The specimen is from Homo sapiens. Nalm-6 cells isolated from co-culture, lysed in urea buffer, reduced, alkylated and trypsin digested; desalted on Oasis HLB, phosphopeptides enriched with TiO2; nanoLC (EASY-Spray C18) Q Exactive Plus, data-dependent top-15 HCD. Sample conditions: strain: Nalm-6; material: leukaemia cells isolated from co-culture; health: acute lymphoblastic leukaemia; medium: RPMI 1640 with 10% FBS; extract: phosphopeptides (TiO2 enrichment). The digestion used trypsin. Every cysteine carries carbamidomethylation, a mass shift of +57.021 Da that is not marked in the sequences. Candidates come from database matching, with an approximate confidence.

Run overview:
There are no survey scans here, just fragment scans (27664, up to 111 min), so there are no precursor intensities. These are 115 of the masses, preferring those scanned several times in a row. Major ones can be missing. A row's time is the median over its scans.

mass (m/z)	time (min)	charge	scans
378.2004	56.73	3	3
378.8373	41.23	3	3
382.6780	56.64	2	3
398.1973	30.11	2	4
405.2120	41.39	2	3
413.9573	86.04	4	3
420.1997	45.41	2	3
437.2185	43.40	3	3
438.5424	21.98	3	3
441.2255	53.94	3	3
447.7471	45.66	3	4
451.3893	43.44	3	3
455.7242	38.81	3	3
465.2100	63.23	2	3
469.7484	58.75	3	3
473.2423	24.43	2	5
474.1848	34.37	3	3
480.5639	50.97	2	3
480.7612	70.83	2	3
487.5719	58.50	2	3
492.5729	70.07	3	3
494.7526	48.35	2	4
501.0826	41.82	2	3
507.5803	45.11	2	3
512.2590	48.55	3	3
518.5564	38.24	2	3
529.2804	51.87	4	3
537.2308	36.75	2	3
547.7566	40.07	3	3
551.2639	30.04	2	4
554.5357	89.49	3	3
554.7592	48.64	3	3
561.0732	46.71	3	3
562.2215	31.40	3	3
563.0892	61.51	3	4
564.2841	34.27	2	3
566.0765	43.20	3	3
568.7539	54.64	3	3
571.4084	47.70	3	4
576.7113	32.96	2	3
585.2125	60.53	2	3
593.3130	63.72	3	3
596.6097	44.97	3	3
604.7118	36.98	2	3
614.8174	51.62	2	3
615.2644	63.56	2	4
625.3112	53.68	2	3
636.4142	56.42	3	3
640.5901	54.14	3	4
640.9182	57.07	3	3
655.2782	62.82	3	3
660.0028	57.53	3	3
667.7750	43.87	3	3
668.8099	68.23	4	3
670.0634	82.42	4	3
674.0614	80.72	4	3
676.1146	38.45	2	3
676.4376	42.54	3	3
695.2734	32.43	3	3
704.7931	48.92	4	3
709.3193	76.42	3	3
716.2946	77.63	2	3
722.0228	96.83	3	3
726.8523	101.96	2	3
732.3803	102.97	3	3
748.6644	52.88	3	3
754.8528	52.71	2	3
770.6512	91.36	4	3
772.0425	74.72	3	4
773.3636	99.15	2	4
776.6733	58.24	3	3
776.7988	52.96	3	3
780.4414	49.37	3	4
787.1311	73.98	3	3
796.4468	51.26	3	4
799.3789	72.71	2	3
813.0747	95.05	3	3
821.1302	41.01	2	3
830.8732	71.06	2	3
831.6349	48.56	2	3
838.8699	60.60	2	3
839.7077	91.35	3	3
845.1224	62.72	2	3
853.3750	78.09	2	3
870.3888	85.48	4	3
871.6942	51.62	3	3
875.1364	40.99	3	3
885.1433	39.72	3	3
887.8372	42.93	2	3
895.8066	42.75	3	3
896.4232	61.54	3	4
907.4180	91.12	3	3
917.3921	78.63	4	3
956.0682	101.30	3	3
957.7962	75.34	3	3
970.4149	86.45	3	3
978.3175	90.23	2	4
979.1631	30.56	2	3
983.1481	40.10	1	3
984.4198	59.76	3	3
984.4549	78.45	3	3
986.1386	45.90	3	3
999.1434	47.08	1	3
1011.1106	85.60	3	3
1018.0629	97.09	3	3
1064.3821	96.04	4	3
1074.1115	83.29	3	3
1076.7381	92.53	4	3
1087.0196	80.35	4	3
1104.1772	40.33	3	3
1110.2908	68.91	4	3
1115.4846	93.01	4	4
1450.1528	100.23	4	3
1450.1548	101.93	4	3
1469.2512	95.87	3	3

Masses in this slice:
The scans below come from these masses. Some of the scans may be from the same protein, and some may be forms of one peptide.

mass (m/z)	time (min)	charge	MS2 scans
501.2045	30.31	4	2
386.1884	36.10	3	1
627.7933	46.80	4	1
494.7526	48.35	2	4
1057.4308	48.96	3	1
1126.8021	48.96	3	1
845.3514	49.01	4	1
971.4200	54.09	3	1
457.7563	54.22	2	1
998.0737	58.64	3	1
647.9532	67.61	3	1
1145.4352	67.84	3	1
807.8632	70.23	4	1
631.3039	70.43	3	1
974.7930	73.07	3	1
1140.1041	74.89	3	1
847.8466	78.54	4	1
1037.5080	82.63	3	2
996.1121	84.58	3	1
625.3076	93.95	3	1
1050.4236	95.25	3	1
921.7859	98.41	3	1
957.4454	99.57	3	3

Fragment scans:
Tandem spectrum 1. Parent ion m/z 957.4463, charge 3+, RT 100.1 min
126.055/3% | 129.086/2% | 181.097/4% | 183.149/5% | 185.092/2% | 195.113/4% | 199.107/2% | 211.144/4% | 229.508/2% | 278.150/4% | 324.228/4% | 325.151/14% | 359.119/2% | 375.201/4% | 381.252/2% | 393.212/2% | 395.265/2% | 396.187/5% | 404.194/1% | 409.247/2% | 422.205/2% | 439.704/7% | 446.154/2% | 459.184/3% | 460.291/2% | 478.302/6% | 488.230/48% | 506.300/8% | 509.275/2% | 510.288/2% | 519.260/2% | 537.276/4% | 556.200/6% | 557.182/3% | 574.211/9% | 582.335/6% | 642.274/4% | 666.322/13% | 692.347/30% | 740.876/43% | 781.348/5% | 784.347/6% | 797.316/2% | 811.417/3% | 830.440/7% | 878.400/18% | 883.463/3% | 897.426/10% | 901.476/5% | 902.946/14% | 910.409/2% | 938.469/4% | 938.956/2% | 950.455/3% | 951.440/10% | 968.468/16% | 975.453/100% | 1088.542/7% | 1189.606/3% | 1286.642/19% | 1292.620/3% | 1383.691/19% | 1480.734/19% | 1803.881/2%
Candidate: AGSNEDPILAPS[Phospho]GTPPPTIPPDETFGGR (65%); alternatively AGSNEDPILAPSGT[Phospho]PPPTIPPDETFGGR (35%)
What each peak is (top candidate):
y5 537.276
y6 +E 666.322
y7 +D 781.348
y8 +P 878.400
y8^2 439.704
y9 +P 975.453
y9^2 488.230
y10 +I 1088.542
y12 +PT 1286.642
y13 +P 1383.691
y13^2 692.347
y14 +P 1480.734
y14^2 740.876
b5 459.184
b6 +D 574.211
b8 +PI 784.347
b9 +L 897.426
b10 +A 968.468
y6-17^2 325.151
y18-98^2 902.946
y19-98^2 938.469
b6-18 556.200
b6-17 557.182
b10-18 950.455
b14-98 1292.620
p-18^3 951.440
int TP-18 181.097
int PI-28 183.149
int PP 195.113
int TP 199.107
int PI 211.144
int PIL 324.228
int NED 359.119
int TPPP 393.212
int PILA 395.265
int PPTI 409.247
int SNED 446.154
int PPPTI 506.300

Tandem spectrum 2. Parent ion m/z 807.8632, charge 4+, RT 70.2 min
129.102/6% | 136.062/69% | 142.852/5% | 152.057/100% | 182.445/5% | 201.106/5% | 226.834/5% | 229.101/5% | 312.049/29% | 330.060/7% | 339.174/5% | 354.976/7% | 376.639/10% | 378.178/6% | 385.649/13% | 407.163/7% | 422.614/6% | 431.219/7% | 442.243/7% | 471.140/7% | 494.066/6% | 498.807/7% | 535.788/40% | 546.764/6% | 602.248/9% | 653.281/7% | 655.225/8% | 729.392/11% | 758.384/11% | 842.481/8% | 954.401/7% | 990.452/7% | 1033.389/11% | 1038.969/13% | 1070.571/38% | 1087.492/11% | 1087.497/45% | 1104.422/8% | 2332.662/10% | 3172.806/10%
Candidate: S[Phospho]PHSPSPIATPPSQSSSCSDAPMLSTVHSAK (50%); alternatively SPHS[Phospho]PSPIATPPSQSSSCSDAPMLSTVHSAK (35%); alternatively anything else (15%)
What each peak is (top candidate):
y4 442.243
y7 +STV 729.392
y8 +L 842.481
y10 +PM 1070.571
y10^2 535.788
y19^2 990.452
y20^2 +P 1038.969
y21^2 +P 1087.497
b7^2 385.649
b9 +IA 954.401
y1-18 129.102
b4-18 471.140
b6-18 655.225
b7-18^2 376.639

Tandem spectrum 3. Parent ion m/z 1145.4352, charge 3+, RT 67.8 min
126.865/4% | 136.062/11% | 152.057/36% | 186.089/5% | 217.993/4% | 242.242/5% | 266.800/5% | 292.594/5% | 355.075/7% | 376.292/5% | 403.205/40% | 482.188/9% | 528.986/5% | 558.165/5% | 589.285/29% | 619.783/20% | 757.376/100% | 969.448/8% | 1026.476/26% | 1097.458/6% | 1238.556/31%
Candidate: GQPGPNHEEDADS[Phospho]YENM[Oxidation]DNPDGPDPAWGGGGR (40%); alternatively GQPGPNHEEDADSY[Phospho]ENM[Oxidation]DNPDGPDPAWGGGGR (15%); alternatively anything else (45%)
What each peak is (top candidate):
y5 403.205
y6 +W 589.285
y8 +PA 757.376
y10 +PD 969.448
y11 +G 1026.476
y13 +PD 1238.556
y13^2 619.783
b2 +GQ 186.089
int PDGPD 482.188

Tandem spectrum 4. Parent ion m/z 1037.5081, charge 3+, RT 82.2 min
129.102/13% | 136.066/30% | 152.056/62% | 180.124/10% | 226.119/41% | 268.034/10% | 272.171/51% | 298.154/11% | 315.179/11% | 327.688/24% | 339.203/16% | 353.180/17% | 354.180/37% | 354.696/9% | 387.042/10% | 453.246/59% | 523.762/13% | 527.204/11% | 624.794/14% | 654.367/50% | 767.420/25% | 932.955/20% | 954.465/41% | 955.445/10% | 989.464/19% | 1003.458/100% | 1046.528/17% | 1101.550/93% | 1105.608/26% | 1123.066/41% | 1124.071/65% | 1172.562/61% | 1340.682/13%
Candidate: KWPQGAVPQLPPSAPATSEMTTT[Phospho]PERPR (40%); alternatively KWPQGAVPQLPPSAPATS[Phospho]EMTTTPERPR (5%); alternatively anything else (55%)
What each peak is (top candidate):
y2 +PR 272.171
y5 +PER 654.367
y5^2 327.688
y18^2 1003.458
y21^2 +PQL 1172.562
b2 +KW 315.179
b7 767.420
b10 +PQL 1105.608
y18-98^2 954.465
b2-17 298.154
int PQL 339.203
int PPSA 353.180
int PQGA 354.180
int PQGAV 453.246

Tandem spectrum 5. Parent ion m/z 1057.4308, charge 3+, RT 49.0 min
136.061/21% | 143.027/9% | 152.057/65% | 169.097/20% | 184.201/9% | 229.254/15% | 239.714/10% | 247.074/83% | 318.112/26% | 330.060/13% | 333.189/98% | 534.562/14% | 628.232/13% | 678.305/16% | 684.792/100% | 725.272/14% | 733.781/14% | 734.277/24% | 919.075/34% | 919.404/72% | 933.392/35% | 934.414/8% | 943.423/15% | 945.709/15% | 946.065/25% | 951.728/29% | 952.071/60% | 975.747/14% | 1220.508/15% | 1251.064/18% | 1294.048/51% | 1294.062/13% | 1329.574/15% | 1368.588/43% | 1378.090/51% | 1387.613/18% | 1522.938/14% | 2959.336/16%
Candidate: MDAPASGSACSGLNKQEPGGSHGS[Phospho]ETEDTGR (85%); alternatively anything else (15%)
What each peak is:
y3 +TGR 333.189
y6 +TED 678.305
y11^2 628.232
y14^2 +PGG 733.781
y28^3 951.728
b2 +MD 247.074
b3 +A 318.112
y9-98 933.392
y14-98 1368.588
y14-98^2 684.792
y14-17^2 725.272
y18-98^2 934.414
y26-98^2 1294.062
y27-98^2 1329.574
y28-98^2 1378.090
int AP 169.097
y14^2 M+1 734.277
y28^3 M+1 952.071

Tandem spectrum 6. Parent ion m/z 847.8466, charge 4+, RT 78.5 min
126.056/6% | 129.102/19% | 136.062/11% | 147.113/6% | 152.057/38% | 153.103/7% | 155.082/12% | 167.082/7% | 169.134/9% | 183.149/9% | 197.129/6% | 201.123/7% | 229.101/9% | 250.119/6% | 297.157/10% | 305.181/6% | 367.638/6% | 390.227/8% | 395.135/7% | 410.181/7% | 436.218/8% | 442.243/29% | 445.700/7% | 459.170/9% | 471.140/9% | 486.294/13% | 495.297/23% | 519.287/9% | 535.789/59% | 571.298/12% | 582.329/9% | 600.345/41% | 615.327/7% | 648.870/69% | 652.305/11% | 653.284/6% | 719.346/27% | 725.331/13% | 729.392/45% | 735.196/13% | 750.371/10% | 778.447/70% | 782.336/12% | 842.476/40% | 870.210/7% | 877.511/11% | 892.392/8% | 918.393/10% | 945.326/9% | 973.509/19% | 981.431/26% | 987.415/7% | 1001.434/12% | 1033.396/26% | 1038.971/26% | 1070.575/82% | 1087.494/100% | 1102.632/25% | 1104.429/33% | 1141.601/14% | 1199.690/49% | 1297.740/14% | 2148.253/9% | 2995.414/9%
Candidate: S[Phospho]PHS[Phospho]PS[Phospho]PIATPPSQSSSCSDAPMLSTVHSAK (80%); alternatively anything else (20%)
What each peak is:
y1 +K 147.113
y3 +SA 305.181
y4 +H 442.243
y7 +STV 729.392
y8 +L 842.476
y9 +M 973.509
y10 +P 1070.575
y10^2 535.789
y11 +A 1141.601
y11^2 571.298
y20^2 1038.971
y21^2 +P 1087.494
y21^3 725.331
y1-18 129.102
y2-17 201.123
y19-18^2 981.431
b2-98 167.082
b4-98 471.140
b6-98 735.196
b8-98 945.326
int PM 229.101

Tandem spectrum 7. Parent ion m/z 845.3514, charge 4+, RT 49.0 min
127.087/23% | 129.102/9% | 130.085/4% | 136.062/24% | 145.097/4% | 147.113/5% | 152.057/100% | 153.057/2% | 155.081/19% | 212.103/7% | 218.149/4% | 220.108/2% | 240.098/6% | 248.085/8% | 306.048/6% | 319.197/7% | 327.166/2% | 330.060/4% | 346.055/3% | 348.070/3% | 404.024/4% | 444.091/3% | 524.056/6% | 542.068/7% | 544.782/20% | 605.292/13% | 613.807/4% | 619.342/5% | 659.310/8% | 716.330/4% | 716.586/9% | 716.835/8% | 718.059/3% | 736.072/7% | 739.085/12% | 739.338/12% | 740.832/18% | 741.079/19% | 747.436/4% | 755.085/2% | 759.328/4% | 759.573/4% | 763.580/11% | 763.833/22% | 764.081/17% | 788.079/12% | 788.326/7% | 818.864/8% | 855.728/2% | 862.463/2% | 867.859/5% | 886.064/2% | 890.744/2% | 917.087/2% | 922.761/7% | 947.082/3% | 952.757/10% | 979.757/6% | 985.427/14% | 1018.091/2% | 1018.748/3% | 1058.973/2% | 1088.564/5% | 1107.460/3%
Candidate: ATGPPSQNSNIGTGRGS[Phospho]EGDCS[Phospho]PEDKNSVTAK (45%); alternatively ATGPPSQNSNIGT[Phospho]GRGSEGDCS[Phospho]PEDKNSVTAK (25%); alternatively ATGPPS[Phospho]QNSNIGTGRGSEGDCS[Phospho]PEDKNSVTAK (5%); alternatively ATGPPSQNS[Phospho]NIGTGRGSEGDCS[Phospho]PEDKNSVTAK (5%); alternatively anything else (20%)
What each peak is (top candidate):
y1 +K 147.113
y2 +A 218.149
y3 +T 319.197
y6 +NSV 619.342
y7 +K 747.436
y8 +D 862.463
y10 +PE 1088.564
y10^2 544.782
y28^3 1018.091
y29^4 +P 788.079
b4 327.166
y1-18 129.102
y1-17 130.085
y12-98^2 659.310
y21-98^2 1107.460
b2-18 155.081
b3-18 212.103
a2 145.097
y29^4 M+1 788.326

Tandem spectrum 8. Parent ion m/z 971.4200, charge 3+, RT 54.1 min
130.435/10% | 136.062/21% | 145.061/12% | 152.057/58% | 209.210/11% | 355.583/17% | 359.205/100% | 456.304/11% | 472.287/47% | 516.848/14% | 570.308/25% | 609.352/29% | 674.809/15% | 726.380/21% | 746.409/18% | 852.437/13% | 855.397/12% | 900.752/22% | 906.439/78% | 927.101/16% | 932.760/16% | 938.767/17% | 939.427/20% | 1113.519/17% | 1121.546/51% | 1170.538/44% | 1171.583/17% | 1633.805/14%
Candidate: SGSGSVGNGSSRYS[Phospho]PSQNS[Phospho]PIHHIPSR (50%); alternatively SGSGSVGNGSS[Phospho]RYSPSQNS[Phospho]PIHHIPSR (10%); alternatively SGSGSVGNGS[Phospho]SRYSPSQNS[Phospho]PIHHIPSR (10%); alternatively anything else (30%)
What each peak is (top candidate):
y3 +PSR 359.205
y4 +I 472.287
y5 +H 609.352
y6 +H 746.409
b2 +SG 145.061
y10-98^2 570.308
y11-17^2 674.809
y13-98^2 726.380
y21-98^2 1170.538
p-98^3 938.767

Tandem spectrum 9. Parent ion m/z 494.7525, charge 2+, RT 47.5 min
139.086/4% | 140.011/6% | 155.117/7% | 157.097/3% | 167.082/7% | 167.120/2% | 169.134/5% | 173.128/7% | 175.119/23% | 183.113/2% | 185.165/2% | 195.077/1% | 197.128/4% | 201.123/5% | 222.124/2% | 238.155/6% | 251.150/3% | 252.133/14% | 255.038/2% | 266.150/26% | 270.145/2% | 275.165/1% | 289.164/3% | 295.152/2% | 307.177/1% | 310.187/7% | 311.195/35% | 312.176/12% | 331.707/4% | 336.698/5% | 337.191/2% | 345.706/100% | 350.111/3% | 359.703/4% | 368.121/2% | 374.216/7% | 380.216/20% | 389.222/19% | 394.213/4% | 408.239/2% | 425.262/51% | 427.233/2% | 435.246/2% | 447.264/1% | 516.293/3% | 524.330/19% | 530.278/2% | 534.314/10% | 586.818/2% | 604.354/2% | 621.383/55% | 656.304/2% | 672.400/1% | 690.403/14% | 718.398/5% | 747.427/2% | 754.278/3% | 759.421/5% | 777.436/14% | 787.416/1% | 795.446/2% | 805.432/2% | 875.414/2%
Candidate: LSS[Phospho]PVLHR (99%)
What each peak is:
y1 +R 175.119
y2 +H 312.176
y3 +L 425.262
y4 +V 524.330
y5 +P 621.383
y5^2 311.195
y7 +SS[Phospho] 875.414
b2 +LS 201.123
b3 +S[Phospho] 368.121
y2-17 295.152
y3-17 408.239
y5-17 604.354
y6-98 690.403
y6-98^2 345.706
y7-98 777.436
y7-98^2 389.222
b2-18 183.113
b3-98 270.145
b3-18 350.111
a2 173.128
int PV-28 169.134
int PV 197.128
int LH 251.150
int SS[Phospho] 255.038

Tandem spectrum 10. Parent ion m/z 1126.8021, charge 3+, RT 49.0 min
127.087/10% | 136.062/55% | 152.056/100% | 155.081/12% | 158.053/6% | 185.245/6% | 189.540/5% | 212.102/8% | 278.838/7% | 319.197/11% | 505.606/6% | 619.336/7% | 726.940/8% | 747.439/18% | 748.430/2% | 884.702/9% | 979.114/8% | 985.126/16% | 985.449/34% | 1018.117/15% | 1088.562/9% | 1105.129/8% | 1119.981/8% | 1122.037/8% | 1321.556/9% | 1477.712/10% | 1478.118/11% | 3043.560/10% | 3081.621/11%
Candidate: ATGPPSQNS[Phospho]NIGTGRGSEGDCS[Phospho]PEDKNSVTAK (15%); alternatively ATGPPSQNSNIGTGRGS[Phospho]EGDCS[Phospho]PEDKNSVTAK (10%); alternatively ATGPPS[Phospho]QNSNIGTGRGSEGDCS[Phospho]PEDKNSVTAK (5%); alternatively ATGPPSQNSNIGT[Phospho]GRGSEGDCS[Phospho]PEDKNSVTAK (5%); alternatively anything else (65%)
What each peak is (top candidate):
y3 +TAK 319.197
y6 +NSV 619.336
y7 +K 747.439
y10 +PED 1088.562
y27^2 1478.118
y25-98^2 1321.556
b2-18 155.081
b3-18 212.102
b16-98 1477.712

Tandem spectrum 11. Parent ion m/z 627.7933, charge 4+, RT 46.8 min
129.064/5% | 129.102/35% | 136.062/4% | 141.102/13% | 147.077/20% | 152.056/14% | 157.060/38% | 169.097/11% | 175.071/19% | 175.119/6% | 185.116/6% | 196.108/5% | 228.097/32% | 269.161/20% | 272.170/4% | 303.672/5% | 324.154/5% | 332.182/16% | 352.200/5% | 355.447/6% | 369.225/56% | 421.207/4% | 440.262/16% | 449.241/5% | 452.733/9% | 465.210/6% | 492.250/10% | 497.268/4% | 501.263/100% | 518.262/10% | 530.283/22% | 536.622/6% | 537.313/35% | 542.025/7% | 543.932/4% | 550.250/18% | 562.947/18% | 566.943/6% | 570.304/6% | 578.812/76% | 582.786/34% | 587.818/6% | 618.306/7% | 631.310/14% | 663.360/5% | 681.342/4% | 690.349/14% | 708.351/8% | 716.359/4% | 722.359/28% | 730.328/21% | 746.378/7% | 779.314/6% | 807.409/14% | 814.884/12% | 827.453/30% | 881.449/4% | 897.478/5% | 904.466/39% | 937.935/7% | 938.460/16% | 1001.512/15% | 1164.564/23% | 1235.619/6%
Candidate: SSAPADSERGPKPEPPGSGS[Phospho]PAPPR (90%)
What each peak is:
y1 +R 175.119
y2 +P 272.170
y3 +P 369.225
y3^2 185.116
y4 +A 440.262
y5 +P 537.313
y5^2 269.161
y11^2 550.250
b2 +SS 175.071
y3-17 352.200
y6-98^2 303.672
y7-98 663.360
y7-98^2 332.182
y9-98 807.409
y10-98 904.466
y10-98^2 452.733
y11-98 1001.512
y11-98^2 501.263
b2-18 157.060
b3-18 228.097
a2 147.077
int AP-28 141.102
int AP 169.097
int PEP 324.154
int PEPP 421.207

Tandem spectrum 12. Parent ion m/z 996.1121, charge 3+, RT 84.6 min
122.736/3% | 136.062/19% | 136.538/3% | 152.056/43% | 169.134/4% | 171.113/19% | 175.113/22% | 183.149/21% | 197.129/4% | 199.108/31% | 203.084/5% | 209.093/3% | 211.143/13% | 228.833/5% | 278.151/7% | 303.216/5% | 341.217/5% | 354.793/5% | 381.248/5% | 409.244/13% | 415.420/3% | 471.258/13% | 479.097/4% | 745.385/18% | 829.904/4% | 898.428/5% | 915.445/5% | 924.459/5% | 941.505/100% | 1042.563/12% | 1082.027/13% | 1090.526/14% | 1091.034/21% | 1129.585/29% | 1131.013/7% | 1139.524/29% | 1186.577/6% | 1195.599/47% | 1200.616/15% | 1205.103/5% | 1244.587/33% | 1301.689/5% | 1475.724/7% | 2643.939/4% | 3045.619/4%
Candidate: MAPTPIPTRS[Phospho]PS[Phospho]DSSTASTPVAEQIER (40%); alternatively MAPTPIPT[Phospho]RS[Phospho]PSDSSTASTPVAEQIER (30%); alternatively MAPTPIPT[Phospho]RSPS[Phospho]DSSTASTPVAEQIER (5%); alternatively MAPTPIPTRS[Phospho]PSDS[Phospho]STASTPVAEQIER (5%); alternatively anything else (20%)
What each peak is (top candidate):
y6 745.385
y8 +PV 941.505
y8^2 471.258
y9 +T 1042.563
y10 +S 1129.585
y11 +A 1200.616
y12 +T 1301.689
y14 +SS 1475.724
b2 +MA 203.084
y21-98^2 1139.524
y23-98^2 1244.587
int PV-28 169.134
int VA 171.113
int PI-28 183.149
int PV 197.129
int PT 199.108
int PI 211.143
int PTPI 409.244

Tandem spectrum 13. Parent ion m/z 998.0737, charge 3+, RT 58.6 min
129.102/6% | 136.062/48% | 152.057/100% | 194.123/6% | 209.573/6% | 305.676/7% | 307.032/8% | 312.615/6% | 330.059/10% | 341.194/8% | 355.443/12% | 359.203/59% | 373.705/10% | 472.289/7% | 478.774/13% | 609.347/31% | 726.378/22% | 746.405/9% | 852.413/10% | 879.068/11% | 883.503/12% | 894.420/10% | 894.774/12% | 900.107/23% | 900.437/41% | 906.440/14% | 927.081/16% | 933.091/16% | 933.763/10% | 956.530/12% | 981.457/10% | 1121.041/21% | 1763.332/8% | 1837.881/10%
Candidate: unidentified

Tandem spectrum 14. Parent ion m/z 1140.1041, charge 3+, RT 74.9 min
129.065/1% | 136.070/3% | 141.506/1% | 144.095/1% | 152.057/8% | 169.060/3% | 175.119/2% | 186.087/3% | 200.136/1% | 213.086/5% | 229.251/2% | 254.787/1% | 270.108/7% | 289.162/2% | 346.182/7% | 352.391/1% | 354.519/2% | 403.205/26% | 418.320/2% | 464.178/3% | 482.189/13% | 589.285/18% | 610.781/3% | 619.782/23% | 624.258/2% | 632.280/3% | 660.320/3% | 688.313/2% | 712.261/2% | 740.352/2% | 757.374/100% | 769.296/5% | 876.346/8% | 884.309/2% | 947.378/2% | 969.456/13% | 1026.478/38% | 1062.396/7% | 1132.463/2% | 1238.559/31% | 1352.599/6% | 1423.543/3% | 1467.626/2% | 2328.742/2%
Candidate: GQPGPNHEEDADS[Phospho]YENMDNPDGPDPAWGGGGR (80%); alternatively GQPGPNHEEDADSY[Phospho]ENMDNPDGPDPAWGGGGR (20%)
What each peak is (top candidate):
y1 +R 175.119
y3 +GG 289.162
y4 +G 346.182
y5 +G 403.205
y6 +W 589.285
y7 +A 660.320
y8 +P 757.374
y10 +PD 969.456
y11 +G 1026.478
y13 +PD 1238.559
y13^2 619.782
y14 +N 1352.599
y15 +D 1467.626
b2 +GQ 186.087
b7 688.313
b11 1132.463
y8-17 740.352
y13-18^2 610.781
b2-17 169.060
int PD 213.086
int PDG 270.108
int PDGPD 482.189
int PGPNHE 632.280

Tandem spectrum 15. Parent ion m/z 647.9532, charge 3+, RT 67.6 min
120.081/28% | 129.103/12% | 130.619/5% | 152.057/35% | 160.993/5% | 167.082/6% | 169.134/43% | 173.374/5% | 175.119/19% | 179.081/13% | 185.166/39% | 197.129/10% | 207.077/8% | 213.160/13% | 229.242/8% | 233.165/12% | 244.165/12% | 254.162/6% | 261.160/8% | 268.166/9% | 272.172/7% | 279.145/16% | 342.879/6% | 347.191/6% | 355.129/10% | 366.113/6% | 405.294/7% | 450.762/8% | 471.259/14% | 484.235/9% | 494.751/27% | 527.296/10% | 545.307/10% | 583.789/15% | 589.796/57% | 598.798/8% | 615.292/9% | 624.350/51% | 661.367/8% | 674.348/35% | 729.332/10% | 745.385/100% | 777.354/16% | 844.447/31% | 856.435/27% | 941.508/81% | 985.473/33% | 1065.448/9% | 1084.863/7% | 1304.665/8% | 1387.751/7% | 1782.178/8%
Candidate: S[Phospho]PSDSSTASTPVAEQIER (75%); alternatively anything else (25%)
What each peak is:
y1 +R 175.119
y4 +QIE 545.307
y5 +E 674.348
y6 +A 745.385
y7 +V 844.447
y8 +P 941.508
y8^2 471.259
y4-18 527.296
b2-98 167.082
p-98^3 615.292
int PVA 268.166

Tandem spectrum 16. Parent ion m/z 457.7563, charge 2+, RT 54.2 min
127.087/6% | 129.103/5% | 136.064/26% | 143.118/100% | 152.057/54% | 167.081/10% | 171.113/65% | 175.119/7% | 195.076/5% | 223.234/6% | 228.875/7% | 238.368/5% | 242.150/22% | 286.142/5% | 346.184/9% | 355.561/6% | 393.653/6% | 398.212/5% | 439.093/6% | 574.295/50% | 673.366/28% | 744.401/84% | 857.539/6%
Candidate: AVAVDLGNR (99%)
What each peak is:
y1 +R 175.119
y3 +GN 346.184
y5 +DL 574.295
y6 +V 673.366
y7 +A 744.401
b2 +AV 171.113
b3 +A 242.150
a2 143.118
int AVD 286.142

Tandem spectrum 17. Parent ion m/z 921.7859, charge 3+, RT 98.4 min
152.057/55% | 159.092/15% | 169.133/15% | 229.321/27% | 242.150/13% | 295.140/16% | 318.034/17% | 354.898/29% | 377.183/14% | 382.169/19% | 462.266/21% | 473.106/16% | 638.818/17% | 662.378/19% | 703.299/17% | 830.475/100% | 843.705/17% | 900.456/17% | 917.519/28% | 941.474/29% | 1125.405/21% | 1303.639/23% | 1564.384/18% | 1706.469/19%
Candidate: VTTEIQLPSQS[Phospho]PVEEQSPASLSSLR (35%); alternatively VTTEIQLPS[Phospho]QSPVEEQSPASLSSLR (10%); alternatively VT[Phospho]TEIQLPSQSPVEEQSPASLSSLR (10%); alternatively VTT[Phospho]EIQLPSQSPVEEQSPASLSSLR (5%); alternatively anything else (40%)
What each peak is (top candidate):
y4 462.266
y6 +SL 662.378
y8 +PA 830.475
y9 +S 917.519
y12 +EEQ 1303.639

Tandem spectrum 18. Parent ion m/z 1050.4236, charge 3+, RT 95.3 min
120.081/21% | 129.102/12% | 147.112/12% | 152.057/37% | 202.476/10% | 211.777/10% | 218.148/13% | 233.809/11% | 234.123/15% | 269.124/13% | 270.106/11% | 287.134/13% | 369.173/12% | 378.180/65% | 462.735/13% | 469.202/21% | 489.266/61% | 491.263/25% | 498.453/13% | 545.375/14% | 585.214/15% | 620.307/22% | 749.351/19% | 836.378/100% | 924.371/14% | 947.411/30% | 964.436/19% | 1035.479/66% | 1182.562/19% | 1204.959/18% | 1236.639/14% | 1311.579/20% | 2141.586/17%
Candidate: EGTQAS[Phospho]EGYFSQSQEEEFAQSEELCAK (25%); alternatively EGTQASEGYFS[Phospho]QSQEEEFAQSEELCAK (20%); alternatively EGTQASEGYFSQS[Phospho]QEEEFAQSEELCAK (20%); alternatively EGT[Phospho]QASEGYFSQSQEEEFAQSEELCAK (15%); alternatively anything else (20%)
What each peak is (top candidate):
y1 +K 147.112
y2 +A 218.148
y3 +C 378.180
y4 +L 491.263
y5 +E 620.307
y6 +E 749.351
y7 +S 836.378
y8 +Q 964.436
y9 +A 1035.479
y11 +EF 1311.579
y1-18 129.102
y8-17 947.411
b3-18 270.106
b5-18 469.202
int GTQ-18 269.124
int GTQ 287.134
Imm-F 120.081

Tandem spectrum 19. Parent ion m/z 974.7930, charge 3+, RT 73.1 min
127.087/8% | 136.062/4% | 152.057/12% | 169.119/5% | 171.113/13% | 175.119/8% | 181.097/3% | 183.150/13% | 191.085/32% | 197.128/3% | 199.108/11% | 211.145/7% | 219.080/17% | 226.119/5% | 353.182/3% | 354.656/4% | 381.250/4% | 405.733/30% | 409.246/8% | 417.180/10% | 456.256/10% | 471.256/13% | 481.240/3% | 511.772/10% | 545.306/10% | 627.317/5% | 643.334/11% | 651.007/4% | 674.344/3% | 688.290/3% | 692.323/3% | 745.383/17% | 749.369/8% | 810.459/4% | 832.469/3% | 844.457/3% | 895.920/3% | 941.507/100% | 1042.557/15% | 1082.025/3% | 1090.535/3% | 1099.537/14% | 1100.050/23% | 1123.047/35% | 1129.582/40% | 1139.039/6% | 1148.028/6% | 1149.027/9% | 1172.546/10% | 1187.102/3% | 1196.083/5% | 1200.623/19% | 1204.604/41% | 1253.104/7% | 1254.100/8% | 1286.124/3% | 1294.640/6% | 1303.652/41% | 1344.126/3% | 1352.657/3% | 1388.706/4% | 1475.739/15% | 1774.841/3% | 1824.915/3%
Candidate: M[Oxidation]APTPIPTRS[Phospho]PSDSSTASTPVAEQIER (80%); alternatively M[Oxidation]APTPIPT[Phospho]RSPSDSSTASTPVAEQIER (15%)
What each peak is (top candidate):
y1 +R 175.119
y4 +QIE 545.306
y5 +E 674.344
y6 +A 745.383
y7 +V 844.457
y8 +P 941.507
y8^2 471.256
y9 +T 1042.557
y10 +S 1129.582
y11 +A 1200.623
y13 +ST 1388.706
y14 +S 1475.739
y17 +PSD 1774.841
y25^2 1352.657
b2 +M[Oxidation]A 219.080
b4 +PT 417.180
b6 +PI 627.317
y21-98^2 1099.537
y22-18^2 1196.083
y23-98^2 1204.604
y25-98^2 1303.652
y25-17^2 1344.126
b4-64 353.182
a2 191.085
int VA 171.113
int PT-18 181.097
int PI-28 183.150
int PV 197.128
int PT 199.108
int PI 211.145
int PTPI 409.246

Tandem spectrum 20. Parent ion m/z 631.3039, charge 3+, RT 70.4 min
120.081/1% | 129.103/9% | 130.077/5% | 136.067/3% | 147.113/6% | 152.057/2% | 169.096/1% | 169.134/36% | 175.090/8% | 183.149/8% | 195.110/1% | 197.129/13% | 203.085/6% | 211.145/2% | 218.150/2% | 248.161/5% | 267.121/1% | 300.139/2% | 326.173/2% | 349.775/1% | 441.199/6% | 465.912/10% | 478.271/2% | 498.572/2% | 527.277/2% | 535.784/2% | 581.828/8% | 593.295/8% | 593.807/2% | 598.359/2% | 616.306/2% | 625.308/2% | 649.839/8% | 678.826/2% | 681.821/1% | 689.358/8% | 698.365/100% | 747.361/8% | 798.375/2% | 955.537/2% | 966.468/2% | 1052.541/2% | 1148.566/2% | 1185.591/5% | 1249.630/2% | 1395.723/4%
Candidate: MAPVPLDDSNRPAS[Phospho]LTK (85%); alternatively MAPVPLDDS[Phospho]NRPASLTK (10%)
What each peak is (top candidate):
y1 +K 147.113
y2 +T 248.161
y8 966.468
y13^2 747.361
b2 +MA 203.085
b3 +P 300.139
y1-18 129.103
y6-98 598.359
y9-98 955.537
y9-98^2 478.271
y10-98^2 535.784
y11-98 1185.591
y11-98^2 593.295
y12-98^2 649.839
y13-98 1395.723
y13-98^2 698.365
a2 175.090
p-18^3 625.308
int AP 169.096
int PV-28 169.134
int PL-28 183.149
int PV 197.129
int PL 211.145
int PLD 326.173
int PLDD 441.199

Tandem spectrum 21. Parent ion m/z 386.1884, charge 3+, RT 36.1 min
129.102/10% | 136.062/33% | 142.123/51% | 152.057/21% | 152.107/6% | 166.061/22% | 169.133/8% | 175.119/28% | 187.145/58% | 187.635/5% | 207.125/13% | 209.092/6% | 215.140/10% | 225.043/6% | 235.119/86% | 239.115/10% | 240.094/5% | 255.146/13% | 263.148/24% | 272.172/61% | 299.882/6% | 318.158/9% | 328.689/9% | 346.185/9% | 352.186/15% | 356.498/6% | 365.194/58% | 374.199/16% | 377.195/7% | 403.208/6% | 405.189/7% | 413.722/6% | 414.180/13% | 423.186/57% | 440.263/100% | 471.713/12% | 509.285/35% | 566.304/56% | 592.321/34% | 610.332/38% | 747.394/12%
Candidate: ITPHTS[Phospho]PAPR (95%)
What each peak is:
y1 +R 175.119
y2 +P 272.172
y4 +PA 440.263
y7^2 +HTS[Phospho] 423.186
y8^2 +P 471.713
b2 +IT 215.140
y2-17 255.146
y5-98 509.285
y6-98 610.332
y7-98 747.394
y7-98^2 374.199
y7-18^2 414.180
a2 187.145
int PH-28 207.125
int PH 235.119
int HT 239.115

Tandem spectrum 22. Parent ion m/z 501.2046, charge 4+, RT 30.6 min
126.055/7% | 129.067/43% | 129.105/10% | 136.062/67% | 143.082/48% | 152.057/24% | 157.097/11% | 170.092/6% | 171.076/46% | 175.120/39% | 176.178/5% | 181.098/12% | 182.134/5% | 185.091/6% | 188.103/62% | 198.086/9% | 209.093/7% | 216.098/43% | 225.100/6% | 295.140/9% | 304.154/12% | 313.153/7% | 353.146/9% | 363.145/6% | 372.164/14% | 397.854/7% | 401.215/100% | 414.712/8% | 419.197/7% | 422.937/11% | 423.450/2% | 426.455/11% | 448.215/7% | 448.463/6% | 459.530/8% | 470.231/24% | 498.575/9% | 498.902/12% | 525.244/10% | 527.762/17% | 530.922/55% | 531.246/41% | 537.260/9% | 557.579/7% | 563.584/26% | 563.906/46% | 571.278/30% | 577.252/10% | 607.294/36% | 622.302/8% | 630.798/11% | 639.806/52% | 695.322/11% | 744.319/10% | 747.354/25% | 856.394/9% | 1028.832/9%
Candidate: NTPSQHSHS[Phospho]IQHS[Phospho]PER (35%); alternatively NTPSQHS[Phospho]HSIQHS[Phospho]PER (30%); alternatively NTPS[Phospho]QHSHSIQHS[Phospho]PER (20%); alternatively anything else (15%)
What each peak is (top candidate):
y1 +R 175.120
y3 +PE 401.215
b2 +NT 216.098
b3 +P 313.153
y5-98 607.294
y5-98^2 304.154
b2-18 198.086
b3-18 295.140
a2 188.103

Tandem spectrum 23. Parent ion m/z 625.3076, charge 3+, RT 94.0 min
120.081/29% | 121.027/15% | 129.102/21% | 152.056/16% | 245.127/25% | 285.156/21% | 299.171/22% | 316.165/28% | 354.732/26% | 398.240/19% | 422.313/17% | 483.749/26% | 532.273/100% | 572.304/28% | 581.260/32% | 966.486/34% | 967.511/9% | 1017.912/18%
Candidate: LGGAVPFAPPEVS[Phospho]PEQAK (90%)
What each peak is:
y5 572.304
y10^2 581.260
b4 299.171
b5 +V 398.240
y1-18 129.102
y9-98 966.486
y9-98^2 483.749
y10-98^2 532.273
int PF 245.127
int GGAV 285.156
int PFA 316.165
Imm-F 120.081

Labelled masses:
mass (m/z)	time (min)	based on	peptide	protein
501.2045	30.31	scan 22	NTPSQHSHS[Phospho]IQHS[Phospho]PER (site uncertain)	BCLAF1
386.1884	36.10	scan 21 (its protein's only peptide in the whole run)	ITPHTS[Phospho]PAPR	PAN3 (rests on one peptide)
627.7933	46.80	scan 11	SSAPADSERGPKPEPPGSGS[Phospho]PAPPR	GPATCH8
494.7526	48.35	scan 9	LSS[Phospho]PVLHR	DBN1
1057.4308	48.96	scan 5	MDAPASGSACSGLNKQEPGGSHGS[Phospho]ETEDTGR	GPATCH8
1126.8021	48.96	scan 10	ATGPPSQNS[Phospho]NIGTGRGSEGDCS[Phospho]PEDKNSVTAK (only a guess)	GPATCH8, if the peptide is right
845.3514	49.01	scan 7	ATGPPSQNSNIGTGRGS[Phospho]EGDCS[Phospho]PEDKNSVTAK (site uncertain)	GPATCH8
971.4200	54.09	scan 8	SGSGSVGNGSSRYS[Phospho]PSQNS[Phospho]PIHHIPSR (uncertain)	BCLAF1, if the peptide is right
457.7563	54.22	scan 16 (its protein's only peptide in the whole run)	AVAVDLGNR	PNPT1 (rests on one peptide)
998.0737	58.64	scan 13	no label	-
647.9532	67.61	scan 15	S[Phospho]PSDSSTASTPVAEQIER (uncertain)	DBN1, if the peptide is right
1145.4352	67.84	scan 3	GQPGPNHEEDADS[Phospho]YENM[Oxidation]DNPDGPDPAWGGGGR (only a guess)	CD19, if the peptide is right
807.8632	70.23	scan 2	S[Phospho]PHSPSPIATPPSQSSSCSDAPMLSTVHSAK (site uncertain)	BCLAF1
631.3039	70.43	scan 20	MAPVPLDDSNRPAS[Phospho]LTK (site uncertain)	BCLAF1
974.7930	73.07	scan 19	M[Oxidation]APTPIPTRS[Phospho]PSDSSTASTPVAEQIER (site uncertain)	DBN1
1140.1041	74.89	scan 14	GQPGPNHEEDADS[Phospho]YENMDNPDGPDPAWGGGGR (site uncertain)	CD19
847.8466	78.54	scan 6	S[Phospho]PHS[Phospho]PS[Phospho]PIATPPSQSSSCSDAPMLSTVHSAK (uncertain)	BCLAF1, if the peptide is right
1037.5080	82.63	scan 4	KWPQGAVPQLPPSAPATSEMTTT[Phospho]PERPR (only a guess)	CAD, if the peptide is right
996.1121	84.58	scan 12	MAPTPIPTRS[Phospho]PS[Phospho]DSSTASTPVAEQIER (only a guess)	DBN1, if the peptide is right
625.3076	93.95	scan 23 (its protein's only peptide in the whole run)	LGGAVPFAPPEVS[Phospho]PEQAK	Uncharacterized protein FLJ45252 (Q6ZSR9) (rests on one peptide)
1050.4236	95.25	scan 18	EGTQAS[Phospho]EGYFSQSQEEEFAQSEELCAK (site uncertain)	DBN1
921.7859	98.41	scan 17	VTTEIQLPSQS[Phospho]PVEEQSPASLSSLR (only a guess)	LMO7, if the peptide is right
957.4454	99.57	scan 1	AGSNEDPILAPS[Phospho]GTPPPTIPPDETFGGR (site uncertain)	PELP1

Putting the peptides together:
- Scans 2, 20 and 22: 3 peptides of Bcl-2-associated transcription factor 1 (BCLAF1, Q9NYF8). These scans cover residues 225-271 and 551-567 of its 920 residues. Scans 6 and 8 may belong here too.
- Scans 5, 7 and 11: 3 peptides of G patch domain-containing protein 8 (GPATCH8, Q9UKJ3). These scans cover residues 630-660, 721-745 and 1060-1091 of its 1502 residues. Scan 10 may belong here too.
- Scans 9, 18 and 19: 3 peptides of Drebrin (DBN1, Q16643). These scans cover residues 140-147, 328-354 and 589-615 of its 649 residues. Scans 12 and 15 may belong here too.